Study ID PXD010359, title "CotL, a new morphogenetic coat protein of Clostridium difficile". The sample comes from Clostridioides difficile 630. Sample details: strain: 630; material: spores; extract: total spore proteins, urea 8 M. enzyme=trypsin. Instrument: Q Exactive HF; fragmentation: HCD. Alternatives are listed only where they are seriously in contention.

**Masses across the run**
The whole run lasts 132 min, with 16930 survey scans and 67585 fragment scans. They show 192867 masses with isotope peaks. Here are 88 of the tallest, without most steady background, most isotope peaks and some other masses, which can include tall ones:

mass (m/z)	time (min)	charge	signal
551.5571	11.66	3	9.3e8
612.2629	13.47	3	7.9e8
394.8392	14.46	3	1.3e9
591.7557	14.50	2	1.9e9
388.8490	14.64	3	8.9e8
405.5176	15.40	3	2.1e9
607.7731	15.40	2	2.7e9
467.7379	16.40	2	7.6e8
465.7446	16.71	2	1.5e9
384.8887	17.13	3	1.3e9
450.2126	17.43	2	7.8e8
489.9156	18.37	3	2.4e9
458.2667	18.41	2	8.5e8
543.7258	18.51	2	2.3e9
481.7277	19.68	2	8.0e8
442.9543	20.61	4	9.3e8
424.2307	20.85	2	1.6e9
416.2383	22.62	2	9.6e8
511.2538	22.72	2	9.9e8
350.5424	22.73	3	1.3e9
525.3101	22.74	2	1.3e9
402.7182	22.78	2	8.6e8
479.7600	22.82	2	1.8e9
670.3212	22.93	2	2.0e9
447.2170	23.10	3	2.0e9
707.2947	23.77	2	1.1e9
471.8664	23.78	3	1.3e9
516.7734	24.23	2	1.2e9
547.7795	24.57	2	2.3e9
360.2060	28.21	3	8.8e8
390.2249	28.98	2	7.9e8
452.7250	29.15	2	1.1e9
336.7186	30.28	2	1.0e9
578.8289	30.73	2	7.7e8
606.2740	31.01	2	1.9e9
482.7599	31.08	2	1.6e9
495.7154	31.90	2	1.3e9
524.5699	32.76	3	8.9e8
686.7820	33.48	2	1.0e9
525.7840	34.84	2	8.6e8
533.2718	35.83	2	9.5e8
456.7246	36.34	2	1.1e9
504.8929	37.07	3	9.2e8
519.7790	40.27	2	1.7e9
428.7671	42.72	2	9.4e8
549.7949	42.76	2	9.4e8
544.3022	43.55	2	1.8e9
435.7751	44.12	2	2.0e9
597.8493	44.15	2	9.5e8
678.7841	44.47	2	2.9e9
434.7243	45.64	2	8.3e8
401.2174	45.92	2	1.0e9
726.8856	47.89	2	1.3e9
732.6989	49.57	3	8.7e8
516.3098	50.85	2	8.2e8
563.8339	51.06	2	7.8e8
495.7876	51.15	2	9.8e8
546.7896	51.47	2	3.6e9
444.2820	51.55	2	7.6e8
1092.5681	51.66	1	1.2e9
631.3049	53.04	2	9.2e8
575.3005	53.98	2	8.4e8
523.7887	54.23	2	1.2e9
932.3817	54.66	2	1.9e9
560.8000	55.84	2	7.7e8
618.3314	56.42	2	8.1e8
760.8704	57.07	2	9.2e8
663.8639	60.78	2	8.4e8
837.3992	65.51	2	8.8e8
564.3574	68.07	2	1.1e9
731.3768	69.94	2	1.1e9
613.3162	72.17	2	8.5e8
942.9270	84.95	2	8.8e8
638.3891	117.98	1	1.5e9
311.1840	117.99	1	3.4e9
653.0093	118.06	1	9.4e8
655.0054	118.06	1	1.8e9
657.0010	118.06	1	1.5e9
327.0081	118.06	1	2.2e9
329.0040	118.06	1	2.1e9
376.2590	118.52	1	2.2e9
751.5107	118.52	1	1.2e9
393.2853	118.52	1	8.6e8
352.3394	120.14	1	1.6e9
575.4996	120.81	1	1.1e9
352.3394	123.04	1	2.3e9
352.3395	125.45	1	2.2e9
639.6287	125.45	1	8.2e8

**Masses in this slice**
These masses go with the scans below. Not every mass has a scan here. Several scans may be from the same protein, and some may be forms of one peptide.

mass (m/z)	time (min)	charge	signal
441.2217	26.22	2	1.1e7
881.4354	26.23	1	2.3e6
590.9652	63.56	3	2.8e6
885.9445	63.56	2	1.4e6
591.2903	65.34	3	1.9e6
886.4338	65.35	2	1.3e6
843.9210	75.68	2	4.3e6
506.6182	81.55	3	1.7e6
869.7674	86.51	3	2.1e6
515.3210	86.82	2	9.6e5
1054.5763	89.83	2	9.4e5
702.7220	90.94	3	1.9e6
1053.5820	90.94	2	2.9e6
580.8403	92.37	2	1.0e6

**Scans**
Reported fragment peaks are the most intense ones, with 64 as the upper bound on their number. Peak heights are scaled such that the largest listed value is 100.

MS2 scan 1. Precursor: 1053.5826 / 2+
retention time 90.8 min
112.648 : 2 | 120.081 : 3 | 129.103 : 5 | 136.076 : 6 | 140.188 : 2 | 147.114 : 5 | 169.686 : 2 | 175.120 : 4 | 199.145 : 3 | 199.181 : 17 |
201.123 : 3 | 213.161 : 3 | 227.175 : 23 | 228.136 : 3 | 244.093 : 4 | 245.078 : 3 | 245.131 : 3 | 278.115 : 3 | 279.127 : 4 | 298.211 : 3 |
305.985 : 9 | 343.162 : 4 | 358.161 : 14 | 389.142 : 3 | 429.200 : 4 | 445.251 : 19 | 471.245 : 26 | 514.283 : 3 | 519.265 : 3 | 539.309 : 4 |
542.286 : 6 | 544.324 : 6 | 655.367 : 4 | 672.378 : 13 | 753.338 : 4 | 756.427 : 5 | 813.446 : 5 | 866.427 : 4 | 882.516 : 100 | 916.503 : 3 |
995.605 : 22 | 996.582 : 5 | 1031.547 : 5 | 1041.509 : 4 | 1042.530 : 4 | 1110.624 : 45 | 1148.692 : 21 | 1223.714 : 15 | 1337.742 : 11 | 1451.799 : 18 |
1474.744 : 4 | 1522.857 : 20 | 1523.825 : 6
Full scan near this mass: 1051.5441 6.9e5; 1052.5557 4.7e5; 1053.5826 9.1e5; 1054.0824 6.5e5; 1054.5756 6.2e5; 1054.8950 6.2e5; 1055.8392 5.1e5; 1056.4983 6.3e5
Possible peptides:
- IIDEIANNIDIPIQVGGGVR, 85%
- IIEDIANNIDIPIQVGGGVR, 5%
The fragments do not clearly separate these candidates.
Marked peaks for the first candidate:
m/z 175.120: y1
m/z 445.251: y5
m/z 544.324: y6
m/z 672.378: y7
m/z 882.516: y9
m/z 995.605: y10
m/z 1110.624: y11
m/z 1223.714: y12
m/z 1337.742: y13
m/z 1451.799: y14
m/z 1522.857: y15
m/z 227.175: b2
m/z 471.245: b4
m/z 655.367: b6
m/z 866.427: b8-NH3
m/z 199.181: a2
m/z 228.136: internal-NI
m/z 245.078: internal-DE
m/z 343.162: internal-NID
m/z 358.161: internal-IDE
m/z 429.200: internal-DEIA

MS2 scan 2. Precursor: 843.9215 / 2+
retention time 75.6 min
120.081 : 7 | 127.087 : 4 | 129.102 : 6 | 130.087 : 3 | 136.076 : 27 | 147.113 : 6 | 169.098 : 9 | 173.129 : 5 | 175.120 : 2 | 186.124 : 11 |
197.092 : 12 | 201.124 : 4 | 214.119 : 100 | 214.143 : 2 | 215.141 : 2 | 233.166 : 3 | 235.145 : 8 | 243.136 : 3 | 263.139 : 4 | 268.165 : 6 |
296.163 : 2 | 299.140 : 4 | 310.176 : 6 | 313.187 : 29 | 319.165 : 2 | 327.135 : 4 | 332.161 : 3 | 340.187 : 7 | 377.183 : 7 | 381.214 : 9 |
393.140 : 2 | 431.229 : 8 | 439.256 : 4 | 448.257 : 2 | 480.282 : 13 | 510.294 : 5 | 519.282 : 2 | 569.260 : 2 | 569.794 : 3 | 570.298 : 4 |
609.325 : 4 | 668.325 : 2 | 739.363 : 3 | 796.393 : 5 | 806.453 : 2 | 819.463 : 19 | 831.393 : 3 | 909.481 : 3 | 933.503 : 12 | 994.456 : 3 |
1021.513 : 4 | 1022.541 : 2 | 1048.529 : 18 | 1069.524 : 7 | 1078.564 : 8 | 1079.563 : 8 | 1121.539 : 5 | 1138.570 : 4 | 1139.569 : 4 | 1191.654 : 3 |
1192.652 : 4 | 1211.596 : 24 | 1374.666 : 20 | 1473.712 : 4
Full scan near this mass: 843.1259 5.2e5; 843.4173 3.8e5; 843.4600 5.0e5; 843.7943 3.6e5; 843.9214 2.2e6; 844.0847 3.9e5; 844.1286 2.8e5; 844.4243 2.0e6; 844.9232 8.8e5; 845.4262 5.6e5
Possible peptides:
- VNVYYDNPLEVAYK, 99%
Marked peaks:
m/z 147.113: y1
m/z 310.176: y2
m/z 381.214: y3
m/z 480.282: y4
m/z 609.325: y5
m/z 819.463: y7
m/z 933.503: y8
m/z 1048.529: y9
m/z 1211.596: y10
m/z 1374.666: y11
m/z 214.119: b2
m/z 313.187: b3
m/z 129.102: y1-H2O
m/z 130.087: y1-NH3
m/z 197.092: b2-NH3
m/z 296.163: b3-NH3
m/z 186.124: a2
m/z 215.141: internal-LE-CO
m/z 235.145: internal-VY-CO
m/z 243.136: internal-LE
m/z 263.139: internal-VY
m/z 299.140: internal-YY-CO
m/z 327.135: internal-YY
m/z 340.187: internal-PLE
m/z 377.183: internal-NVY
m/z 393.140: internal-YDN
m/z 439.256: internal-PLEV
m/z 510.294: internal-PLEVA
m/z 136.076: immonium Y

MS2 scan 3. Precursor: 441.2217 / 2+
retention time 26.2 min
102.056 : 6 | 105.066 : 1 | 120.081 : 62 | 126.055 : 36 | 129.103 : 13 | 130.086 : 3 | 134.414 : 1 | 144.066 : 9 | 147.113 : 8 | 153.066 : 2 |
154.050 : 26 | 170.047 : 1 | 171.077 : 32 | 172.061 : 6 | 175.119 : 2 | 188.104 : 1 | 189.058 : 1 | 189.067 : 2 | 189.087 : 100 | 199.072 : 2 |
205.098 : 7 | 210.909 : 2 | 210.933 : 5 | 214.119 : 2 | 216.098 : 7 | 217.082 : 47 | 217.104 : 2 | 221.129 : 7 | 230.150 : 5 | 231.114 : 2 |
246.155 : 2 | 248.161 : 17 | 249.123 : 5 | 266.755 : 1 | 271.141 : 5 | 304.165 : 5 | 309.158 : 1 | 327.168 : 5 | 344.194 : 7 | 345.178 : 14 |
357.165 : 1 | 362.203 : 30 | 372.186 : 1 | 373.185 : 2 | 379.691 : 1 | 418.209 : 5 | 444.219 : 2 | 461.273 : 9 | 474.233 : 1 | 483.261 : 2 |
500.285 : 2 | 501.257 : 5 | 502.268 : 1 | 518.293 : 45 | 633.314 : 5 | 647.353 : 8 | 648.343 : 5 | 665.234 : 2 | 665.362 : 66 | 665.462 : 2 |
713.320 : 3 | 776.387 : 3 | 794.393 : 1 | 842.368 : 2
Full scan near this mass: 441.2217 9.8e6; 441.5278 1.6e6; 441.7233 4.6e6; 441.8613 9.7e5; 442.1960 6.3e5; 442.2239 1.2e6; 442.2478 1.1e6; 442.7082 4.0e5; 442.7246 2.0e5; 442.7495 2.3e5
Possible peptides:
- SEFGVNTK, 99%
Marked peaks:
m/z 147.113: y1
m/z 248.161: y2
m/z 362.203: y3
m/z 461.273: y4
m/z 518.293: y5
m/z 665.362: y6
m/z 217.082: b2
m/z 129.103: y1-H2O
m/z 130.086: y1-NH3
m/z 230.150: y2-H2O
m/z 344.194: y3-H2O
m/z 345.178: y3-NH3
m/z 500.285: y5-H2O
m/z 647.353: y6-H2O
m/z 776.387: y7-H2O
m/z 199.072: b2-H2O
m/z 189.087: a2
m/z 188.104: internal-NT-CO
m/z 205.098: internal-FG
m/z 214.119: internal-VN
m/z 216.098: internal-NT
m/z 271.141: internal-GVN
m/z 304.165: internal-FGV
m/z 372.186: internal-GVNT
m/z 418.209: internal-FGVN
m/z 102.056: immonium E
m/z 120.081: immonium F

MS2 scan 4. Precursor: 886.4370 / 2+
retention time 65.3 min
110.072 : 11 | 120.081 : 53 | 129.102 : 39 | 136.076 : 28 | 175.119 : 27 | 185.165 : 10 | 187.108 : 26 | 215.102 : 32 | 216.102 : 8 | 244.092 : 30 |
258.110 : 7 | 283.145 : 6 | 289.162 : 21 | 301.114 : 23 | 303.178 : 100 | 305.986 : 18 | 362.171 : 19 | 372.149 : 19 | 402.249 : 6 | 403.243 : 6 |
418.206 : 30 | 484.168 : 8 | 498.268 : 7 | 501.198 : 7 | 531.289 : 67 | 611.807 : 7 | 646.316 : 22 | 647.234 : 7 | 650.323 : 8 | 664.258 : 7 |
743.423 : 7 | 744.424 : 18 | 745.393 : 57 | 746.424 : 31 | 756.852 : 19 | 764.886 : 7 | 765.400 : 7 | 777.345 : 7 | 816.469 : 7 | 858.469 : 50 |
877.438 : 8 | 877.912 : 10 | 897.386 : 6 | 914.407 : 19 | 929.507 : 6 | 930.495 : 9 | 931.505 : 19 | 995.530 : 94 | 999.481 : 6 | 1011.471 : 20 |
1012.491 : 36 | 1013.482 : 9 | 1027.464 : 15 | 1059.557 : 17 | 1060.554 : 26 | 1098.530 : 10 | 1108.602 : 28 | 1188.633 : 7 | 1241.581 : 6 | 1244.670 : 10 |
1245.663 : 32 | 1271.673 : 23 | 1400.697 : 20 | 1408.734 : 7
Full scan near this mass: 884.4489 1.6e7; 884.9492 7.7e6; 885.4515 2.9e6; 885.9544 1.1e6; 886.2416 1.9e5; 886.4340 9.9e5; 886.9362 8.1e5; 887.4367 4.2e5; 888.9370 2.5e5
Possible peptides:
- NEGAEYIHIVDLN[Deamidated]GAR, 99%
Marked peaks:
m/z 175.119: y1
m/z 303.178: y3
m/z 418.206: y4
m/z 531.289: y5
m/z 646.316: y6
m/z 745.393: y7
m/z 858.469: y8
m/z 995.530: y9
m/z 498.268: y9++
m/z 1108.602: y10
m/z 1271.673: y11
m/z 1400.697: y12
m/z 764.886: y14++
m/z 244.092: b2
m/z 301.114: b3
m/z 372.149: b4
m/z 501.198: b5
m/z 664.258: b6
m/z 777.345: b7
m/z 914.407: b8
m/z 1027.464: b9
m/z 1241.581: b11
m/z 484.168: b5-NH3
m/z 647.234: b6-NH3
m/z 897.386: b8-NH3
m/z 216.102: a2
m/z 877.438: prec-H2O++
m/z 877.912: prec-NH3++
m/z 187.108: internal-VD-CO
m/z 215.102: internal-VD
m/z 258.110: internal-EGA
m/z 110.072: immonium H
m/z 136.076: immonium Y

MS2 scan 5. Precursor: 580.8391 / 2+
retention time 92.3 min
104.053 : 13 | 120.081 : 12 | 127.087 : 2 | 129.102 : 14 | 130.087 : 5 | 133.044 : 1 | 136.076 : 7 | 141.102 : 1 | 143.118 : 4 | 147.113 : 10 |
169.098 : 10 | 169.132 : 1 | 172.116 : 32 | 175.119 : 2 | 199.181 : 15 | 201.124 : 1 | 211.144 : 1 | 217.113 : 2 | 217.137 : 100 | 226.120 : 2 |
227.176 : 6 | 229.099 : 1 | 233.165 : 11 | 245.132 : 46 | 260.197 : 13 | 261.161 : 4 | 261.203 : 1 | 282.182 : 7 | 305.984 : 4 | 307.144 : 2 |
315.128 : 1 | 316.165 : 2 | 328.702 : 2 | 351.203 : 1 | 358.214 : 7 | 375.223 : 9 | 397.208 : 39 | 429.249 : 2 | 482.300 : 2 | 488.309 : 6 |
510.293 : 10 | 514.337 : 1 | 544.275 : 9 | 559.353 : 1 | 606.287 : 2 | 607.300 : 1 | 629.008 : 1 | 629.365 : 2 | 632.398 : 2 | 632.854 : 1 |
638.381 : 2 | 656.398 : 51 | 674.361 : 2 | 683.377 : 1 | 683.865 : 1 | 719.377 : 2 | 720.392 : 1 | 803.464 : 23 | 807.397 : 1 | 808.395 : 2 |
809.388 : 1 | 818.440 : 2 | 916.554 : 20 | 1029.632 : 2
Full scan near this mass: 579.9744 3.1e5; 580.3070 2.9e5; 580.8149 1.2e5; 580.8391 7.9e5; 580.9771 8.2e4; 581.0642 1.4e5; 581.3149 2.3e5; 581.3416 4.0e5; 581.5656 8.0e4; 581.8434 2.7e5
Possible peptides:
- MIIFPAIDIK, 99%
Marked peaks:
m/z 147.113: y1
m/z 260.197: y2
m/z 375.223: y3
m/z 488.309: y4
m/z 559.353: y5
m/z 656.398: y6
m/z 328.702: y6++
m/z 803.464: y7
m/z 916.554: y8
m/z 1029.632: y9
m/z 245.132: b2
m/z 358.214: b3
m/z 129.102: y1-H2O
m/z 130.087: y1-NH3
m/z 638.381: y6-H2O
m/z 217.137: a2
m/z 141.102: internal-PA-CO
m/z 169.098: internal-PA
m/z 199.181: internal-II-CO
m/z 227.176: internal-II
m/z 233.165: internal-IF-CO
m/z 261.161: internal-IF
m/z 282.182: internal-PAI
m/z 316.165: internal-FPA
m/z 397.208: internal-PAID
m/z 429.249: internal-IFPA
m/z 510.293: internal-PAIDI
m/z 104.053: immonium M
m/z 120.081: immonium F
Apparently also in the isolation window: KYDQAIVIGPMIMMK, charge 3, m/z 579.97; its peaks: b5 606.287, b6 719.377, y7 807.397, b7 818.440

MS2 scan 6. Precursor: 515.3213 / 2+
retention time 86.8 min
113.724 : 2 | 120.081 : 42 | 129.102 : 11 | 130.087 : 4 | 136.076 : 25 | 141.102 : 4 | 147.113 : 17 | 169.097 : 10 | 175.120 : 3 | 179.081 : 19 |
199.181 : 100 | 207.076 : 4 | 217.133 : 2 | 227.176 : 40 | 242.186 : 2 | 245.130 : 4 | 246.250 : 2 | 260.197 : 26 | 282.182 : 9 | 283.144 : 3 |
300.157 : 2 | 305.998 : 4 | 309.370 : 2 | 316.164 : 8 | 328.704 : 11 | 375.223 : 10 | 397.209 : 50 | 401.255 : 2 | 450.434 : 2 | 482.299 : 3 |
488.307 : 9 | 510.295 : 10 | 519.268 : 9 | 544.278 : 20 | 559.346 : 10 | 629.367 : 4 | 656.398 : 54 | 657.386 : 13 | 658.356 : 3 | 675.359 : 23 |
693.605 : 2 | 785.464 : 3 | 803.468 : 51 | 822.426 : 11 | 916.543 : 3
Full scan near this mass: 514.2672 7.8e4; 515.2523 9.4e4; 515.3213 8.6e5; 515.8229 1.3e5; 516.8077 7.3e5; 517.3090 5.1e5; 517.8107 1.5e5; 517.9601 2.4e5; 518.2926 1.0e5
Compared with scan 5, this peptide measures about 131.04 Da lighter. Shared peaks include scan 5's y2, y3, y4, y5, y6, y6++, y7 and y8. Shifted by that mass: that scan's b3 to 227.176 (b2 here).
Possible peptides:
- IIFPAIDIK, 99%
Marked peaks:
m/z 147.113: y1
m/z 260.197: y2
m/z 375.223: y3
m/z 488.307: y4
m/z 559.346: y5
m/z 656.398: y6
m/z 328.704: y6++
m/z 803.468: y7
m/z 916.543: y8
m/z 227.176: b2
m/z 129.102: y1-H2O
m/z 130.087: y1-NH3
m/z 242.186: y2-H2O
m/z 785.464: y7-H2O
m/z 199.181: a2
m/z 141.102: internal-PA-CO
m/z 169.097: internal-PA
m/z 217.133: internal-FP-CO
m/z 245.130: internal-FP
m/z 282.182: internal-PAI
m/z 300.157: internal-AID
m/z 316.164: internal-FPA
m/z 397.209: internal-PAID
m/z 510.295: internal-PAIDI
m/z 120.081: immonium F

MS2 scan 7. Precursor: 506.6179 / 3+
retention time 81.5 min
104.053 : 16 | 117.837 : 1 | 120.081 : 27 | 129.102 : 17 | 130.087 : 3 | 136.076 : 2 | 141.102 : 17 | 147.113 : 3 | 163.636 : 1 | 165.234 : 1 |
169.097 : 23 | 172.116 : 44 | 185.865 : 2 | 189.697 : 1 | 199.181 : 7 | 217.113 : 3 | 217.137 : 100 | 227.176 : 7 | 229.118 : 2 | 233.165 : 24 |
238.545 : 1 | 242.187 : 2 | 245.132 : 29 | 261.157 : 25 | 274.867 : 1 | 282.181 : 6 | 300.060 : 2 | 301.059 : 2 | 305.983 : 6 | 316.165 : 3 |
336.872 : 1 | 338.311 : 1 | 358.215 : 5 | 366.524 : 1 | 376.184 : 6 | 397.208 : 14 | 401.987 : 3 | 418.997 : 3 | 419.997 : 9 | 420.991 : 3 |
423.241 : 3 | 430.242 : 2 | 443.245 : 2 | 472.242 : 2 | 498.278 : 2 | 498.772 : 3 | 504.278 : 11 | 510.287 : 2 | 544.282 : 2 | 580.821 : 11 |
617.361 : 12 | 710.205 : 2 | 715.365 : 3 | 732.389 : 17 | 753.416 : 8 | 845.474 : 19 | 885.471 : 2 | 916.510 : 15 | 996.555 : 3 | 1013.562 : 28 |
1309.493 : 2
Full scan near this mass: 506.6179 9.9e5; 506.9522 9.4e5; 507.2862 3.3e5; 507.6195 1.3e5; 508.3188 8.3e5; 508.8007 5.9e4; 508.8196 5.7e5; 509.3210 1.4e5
Compared with scan 5, the neutral mass is about 357.17 Da heavier. Recurring here: that scan's b2, b3 and y1. Moved by the same mass: scan 5's y2 to 617.361 (y5 here), y3 to 732.389 (y6 here), y4 to 845.474 (y7 here), y5 to 916.510 (y8 here), y6 to 1013.562 (y9 here).
Possible peptides:
- MIIFPAIDIKDNK, 99%
Marked peaks:
m/z 147.113: y1
m/z 261.157: y2
m/z 376.184: y3
m/z 504.278: y4
m/z 617.361: y5
m/z 732.389: y6
m/z 845.474: y7
m/z 423.241: y7++
m/z 916.510: y8
m/z 1013.562: y9
m/z 580.821: y10++
m/z 245.132: b2
m/z 358.215: b3
m/z 129.102: y1-H2O
m/z 130.087: y1-NH3
m/z 715.365: y6-NH3
m/z 498.278: y9-H2O++
m/z 498.772: y9-NH3++
m/z 996.555: b9-H2O
m/z 217.137: a2
m/z 141.102: internal-PA-CO
m/z 169.097: internal-PA
m/z 199.181: internal-II-CO
m/z 227.176: internal-II
m/z 229.118: internal-ID
m/z 242.187: internal-IK
m/z 282.181: internal-PAI
m/z 316.165: internal-FPA
m/z 397.208: internal-PAID
m/z 472.242: internal-DIKD
m/z 104.053: immonium M
m/z 120.081: immonium F

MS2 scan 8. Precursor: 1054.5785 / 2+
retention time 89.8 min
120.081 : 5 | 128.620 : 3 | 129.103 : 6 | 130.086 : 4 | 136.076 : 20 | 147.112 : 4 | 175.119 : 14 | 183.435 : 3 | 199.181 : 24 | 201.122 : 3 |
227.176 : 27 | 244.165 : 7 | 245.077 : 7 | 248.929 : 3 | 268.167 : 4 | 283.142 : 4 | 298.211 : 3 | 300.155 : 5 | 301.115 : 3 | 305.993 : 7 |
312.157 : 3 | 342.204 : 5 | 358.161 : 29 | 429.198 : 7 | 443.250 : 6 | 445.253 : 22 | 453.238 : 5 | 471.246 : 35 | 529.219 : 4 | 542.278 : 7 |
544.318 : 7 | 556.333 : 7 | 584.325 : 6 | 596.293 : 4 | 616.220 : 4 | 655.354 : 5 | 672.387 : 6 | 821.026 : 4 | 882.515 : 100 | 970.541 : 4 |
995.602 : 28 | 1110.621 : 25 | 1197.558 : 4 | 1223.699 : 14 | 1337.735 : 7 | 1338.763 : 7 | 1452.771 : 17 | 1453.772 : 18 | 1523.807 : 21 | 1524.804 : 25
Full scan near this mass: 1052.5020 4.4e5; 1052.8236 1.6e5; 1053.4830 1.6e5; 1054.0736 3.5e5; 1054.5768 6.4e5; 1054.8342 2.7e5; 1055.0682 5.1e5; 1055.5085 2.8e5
Possible peptides:
- IIEDIAN[Deamidated]NIDIPIQVGGGVR isolated at M+1, 80%
- IIEDIANN[Deamidated]IDIPIQVGGGVR isolated at M+1, 10%
Marked peaks for the first candidate:
m/z 175.119: y1
m/z 445.253: y5
m/z 544.318: y6
m/z 672.387: y7
m/z 882.515: y9
m/z 995.602: y10
m/z 1110.621: y11
m/z 1223.699: y12
m/z 1337.735: y13
m/z 1452.771: y14
m/z 1523.807: y15
m/z 227.176: b2
m/z 471.246: b4
m/z 584.325: b5
m/z 655.354: b6
m/z 453.238: b4-H2O
m/z 199.181: a2
m/z 443.250: a4
m/z 556.333: a5
m/z 245.077: internal-ED
m/z 300.155: internal-DIA
m/z 301.115: internal-AN[Deamidated]N
m/z 342.204: internal-IDI
m/z 358.161: internal-IED
m/z 429.198: internal-EDIA
m/z 1453.772: y14 M+1
m/z 1524.804: y15 M+1

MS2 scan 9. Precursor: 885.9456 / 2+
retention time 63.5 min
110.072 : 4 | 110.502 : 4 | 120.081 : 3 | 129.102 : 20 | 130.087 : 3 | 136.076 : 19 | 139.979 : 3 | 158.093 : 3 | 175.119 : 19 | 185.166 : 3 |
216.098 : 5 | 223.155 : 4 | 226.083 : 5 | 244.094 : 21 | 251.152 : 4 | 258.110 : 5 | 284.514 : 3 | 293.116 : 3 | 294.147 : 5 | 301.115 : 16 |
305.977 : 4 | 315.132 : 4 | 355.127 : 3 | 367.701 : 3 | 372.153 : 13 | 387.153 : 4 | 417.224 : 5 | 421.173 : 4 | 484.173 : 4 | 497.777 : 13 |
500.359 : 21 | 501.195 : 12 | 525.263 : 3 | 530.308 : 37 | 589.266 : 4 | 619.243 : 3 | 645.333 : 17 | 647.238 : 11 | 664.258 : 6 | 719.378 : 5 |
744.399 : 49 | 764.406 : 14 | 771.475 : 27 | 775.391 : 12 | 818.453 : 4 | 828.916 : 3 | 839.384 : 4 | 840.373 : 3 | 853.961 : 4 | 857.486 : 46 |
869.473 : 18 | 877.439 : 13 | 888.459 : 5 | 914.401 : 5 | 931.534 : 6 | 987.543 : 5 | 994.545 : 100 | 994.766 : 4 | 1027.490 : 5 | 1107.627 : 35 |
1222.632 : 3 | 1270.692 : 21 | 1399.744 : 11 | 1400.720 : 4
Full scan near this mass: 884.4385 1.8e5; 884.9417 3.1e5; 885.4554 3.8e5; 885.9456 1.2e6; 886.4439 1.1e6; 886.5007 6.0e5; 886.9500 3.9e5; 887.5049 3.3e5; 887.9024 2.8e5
Against scan 4, the neutral mass is about 0.98 Da lighter. The peaks in common include that scan's b2, b3, b4, b5, b6, b8 and y1. Shifted by that mass: that scan's y4 to 417.224, y5 to 530.308, y6 to 645.333, y7 to 744.399, y8 to 857.486.
Possible peptides:
- NEGAEYIHIVDLNGAR, 99%
Marked peaks:
m/z 175.119: y1
m/z 417.224: y4
m/z 530.308: y5
m/z 645.333: y6
m/z 744.399: y7
m/z 857.486: y8
m/z 994.545: y9
m/z 497.777: y9++
m/z 1107.627: y10
m/z 1270.692: y11
m/z 1399.744: y12
m/z 764.406: y14++
m/z 828.916: y15++
m/z 244.094: b2
m/z 301.115: b3
m/z 372.153: b4
m/z 501.195: b5
m/z 664.258: b6
m/z 914.401: b8
m/z 1027.490: b9
m/z 158.093: y1-NH3
m/z 226.083: b2-H2O
m/z 355.127: b4-NH3
m/z 484.173: b5-NH3
m/z 647.238: b6-NH3
m/z 216.098: a2
m/z 877.439: prec-NH3++
m/z 223.155: internal-IH-CO
m/z 251.152: internal-IH
m/z 258.110: internal-EGA
m/z 293.116: internal-EY
m/z 387.153: internal-EGAE
m/z 421.173: internal-GAEY
m/z 110.072: immonium H
m/z 136.076: immonium Y

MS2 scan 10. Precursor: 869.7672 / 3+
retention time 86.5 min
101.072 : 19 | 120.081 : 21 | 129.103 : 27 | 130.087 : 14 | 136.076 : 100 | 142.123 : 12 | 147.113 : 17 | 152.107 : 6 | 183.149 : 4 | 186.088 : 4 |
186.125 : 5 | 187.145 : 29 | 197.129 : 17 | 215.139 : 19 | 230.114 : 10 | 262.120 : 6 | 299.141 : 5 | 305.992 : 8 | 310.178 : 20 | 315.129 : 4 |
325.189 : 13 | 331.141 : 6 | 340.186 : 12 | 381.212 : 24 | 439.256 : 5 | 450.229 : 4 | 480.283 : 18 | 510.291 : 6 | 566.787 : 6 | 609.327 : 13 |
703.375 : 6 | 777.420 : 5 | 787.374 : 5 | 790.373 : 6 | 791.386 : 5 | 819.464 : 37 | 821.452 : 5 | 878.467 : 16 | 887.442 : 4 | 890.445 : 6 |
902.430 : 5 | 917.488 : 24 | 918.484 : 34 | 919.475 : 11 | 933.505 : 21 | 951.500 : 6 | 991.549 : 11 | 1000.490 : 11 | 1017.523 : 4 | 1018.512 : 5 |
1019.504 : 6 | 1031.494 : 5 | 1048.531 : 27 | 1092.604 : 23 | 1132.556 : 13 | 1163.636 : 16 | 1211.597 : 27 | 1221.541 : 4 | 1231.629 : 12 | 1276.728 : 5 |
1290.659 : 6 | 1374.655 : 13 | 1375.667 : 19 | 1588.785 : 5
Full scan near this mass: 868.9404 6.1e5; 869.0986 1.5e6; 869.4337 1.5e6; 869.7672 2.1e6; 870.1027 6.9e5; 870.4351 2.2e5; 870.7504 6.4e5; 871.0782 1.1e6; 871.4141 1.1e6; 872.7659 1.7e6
Possible peptides:
- LTQGEFDKVNVYYDNPLEVAYK isolated at M+2, 99%
Marked peaks:
m/z 147.113: y1
m/z 310.178: y2
m/z 381.212: y3
m/z 480.283: y4
m/z 609.327: y5
m/z 819.464: y7
m/z 933.505: y8
m/z 1048.531: y9
m/z 1211.597: y10
m/z 1374.655: y11
m/z 215.139: b2
m/z 1018.512: b9
m/z 1132.556: b10
m/z 566.787: b10++
m/z 1231.629: b11
m/z 129.103: y1-H2O
m/z 130.087: y1-NH3
m/z 1031.494: y9-NH3
m/z 197.129: b2-H2O
m/z 325.189: b3-H2O
m/z 902.430: b8-NH3
m/z 187.145: a2
m/z 186.088: internal-QG
m/z 230.114: internal-TQ
m/z 315.129: internal-QGE
m/z 340.186: internal-PLE
m/z 439.256: internal-PLEV
m/z 510.291: internal-PLEVA
m/z 101.072: immonium Q
m/z 120.081: immonium F
m/z 136.076: immonium Y
m/z 1375.667: y11 M+1

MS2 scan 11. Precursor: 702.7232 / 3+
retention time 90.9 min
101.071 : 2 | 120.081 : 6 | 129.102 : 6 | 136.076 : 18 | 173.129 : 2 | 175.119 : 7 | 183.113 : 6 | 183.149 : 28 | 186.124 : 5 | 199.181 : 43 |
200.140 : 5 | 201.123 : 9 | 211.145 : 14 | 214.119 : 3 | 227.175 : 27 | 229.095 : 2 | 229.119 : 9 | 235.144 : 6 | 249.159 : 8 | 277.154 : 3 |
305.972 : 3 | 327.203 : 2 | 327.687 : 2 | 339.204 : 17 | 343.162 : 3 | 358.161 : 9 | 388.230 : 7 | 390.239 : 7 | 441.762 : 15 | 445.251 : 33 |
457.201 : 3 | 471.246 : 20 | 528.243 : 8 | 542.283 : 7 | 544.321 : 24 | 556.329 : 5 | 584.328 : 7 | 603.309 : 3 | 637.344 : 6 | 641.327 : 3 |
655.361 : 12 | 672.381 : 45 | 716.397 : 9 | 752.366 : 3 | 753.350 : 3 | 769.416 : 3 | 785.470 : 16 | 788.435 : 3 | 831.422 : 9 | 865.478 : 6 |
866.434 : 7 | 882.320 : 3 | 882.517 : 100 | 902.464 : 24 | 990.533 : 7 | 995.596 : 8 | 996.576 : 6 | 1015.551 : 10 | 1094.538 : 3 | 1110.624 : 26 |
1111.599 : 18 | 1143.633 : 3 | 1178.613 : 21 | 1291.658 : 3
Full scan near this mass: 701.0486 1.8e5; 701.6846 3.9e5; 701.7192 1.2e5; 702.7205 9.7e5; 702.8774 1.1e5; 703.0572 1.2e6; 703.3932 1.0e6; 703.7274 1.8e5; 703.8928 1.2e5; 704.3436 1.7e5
Possible peptides:
- IIEDIANNIDIPIQVGGGVR, 55%
- IIDEIANNIDIPIQVGGGVR, 45%
The fragments do not clearly separate these candidates.
Marked peaks for the first candidate:
m/z 175.119: y1
m/z 388.230: y4
m/z 445.251: y5
m/z 544.321: y6
m/z 672.381: y7
m/z 785.470: y8
m/z 882.517: y9
m/z 441.762: y9++
m/z 995.596: y10
m/z 1110.624: y11
m/z 227.175: b2
m/z 471.246: b4
m/z 584.328: b5
m/z 655.361: b6
m/z 769.416: b7
m/z 865.478: y9-NH3
m/z 866.434: b8-NH3
m/z 1094.538: b10-NH3
m/z 199.181: a2
m/z 183.149: internal-IP-CO
m/z 201.123: internal-DI-CO
m/z 211.145: internal-IP
m/z 214.119: internal-VGG
m/z 229.095: internal-NN
m/z 229.119: internal-DI
m/z 339.204: internal-PIQ
m/z 343.162: internal-NID
m/z 358.161: internal-IED
m/z 457.201: internal-NNID
m/z 101.071: immonium Q

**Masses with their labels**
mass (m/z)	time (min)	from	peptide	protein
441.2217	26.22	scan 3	SEFGVNTK	hisA
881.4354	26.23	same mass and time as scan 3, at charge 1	SEFGVNTK	hisA
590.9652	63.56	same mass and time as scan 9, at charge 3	NEGAEYIHIVDLNGAR	hisA
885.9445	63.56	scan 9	NEGAEYIHIVDLNGAR	hisA
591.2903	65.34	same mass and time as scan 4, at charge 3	NEGAEYIHIVDLN[Deamidated]GAR	hisA
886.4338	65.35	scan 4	NEGAEYIHIVDLN[Deamidated]GAR	hisA
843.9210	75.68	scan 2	VNVYYDNPLEVAYK	hisA
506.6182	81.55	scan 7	MIIFPAIDIKDNK	hisA
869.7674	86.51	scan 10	LTQGEFDKVNVYYDNPLEVAYK isolated at M+2	hisA
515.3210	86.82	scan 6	IIFPAIDIK	hisA
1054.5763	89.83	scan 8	IIEDIAN[Deamidated]NIDIPIQVGGGVR isolated at M+1 (uncertain)	hisA
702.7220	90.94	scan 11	IIEDIANNIDIPIQVGGGVR (uncertain)	hisA, if the peptide is right
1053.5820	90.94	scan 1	IIDEIANNIDIPIQVGGGVR	-
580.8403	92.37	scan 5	MIIFPAIDIK	hisA

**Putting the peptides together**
- Scans 2, 3, 4, 5, 6, 7, 8, 9 and 10: 8 peptides of 1-(5-phosphoribosyl)-5-[(5-phosphoribosylamino)methylideneamino] imidazole-4-carboxamide isomerase (hisA, Q18C71). These scans cover residues 1-13, 17-38 and 41-84 of its 240 residues. Scan 11 may belong here too.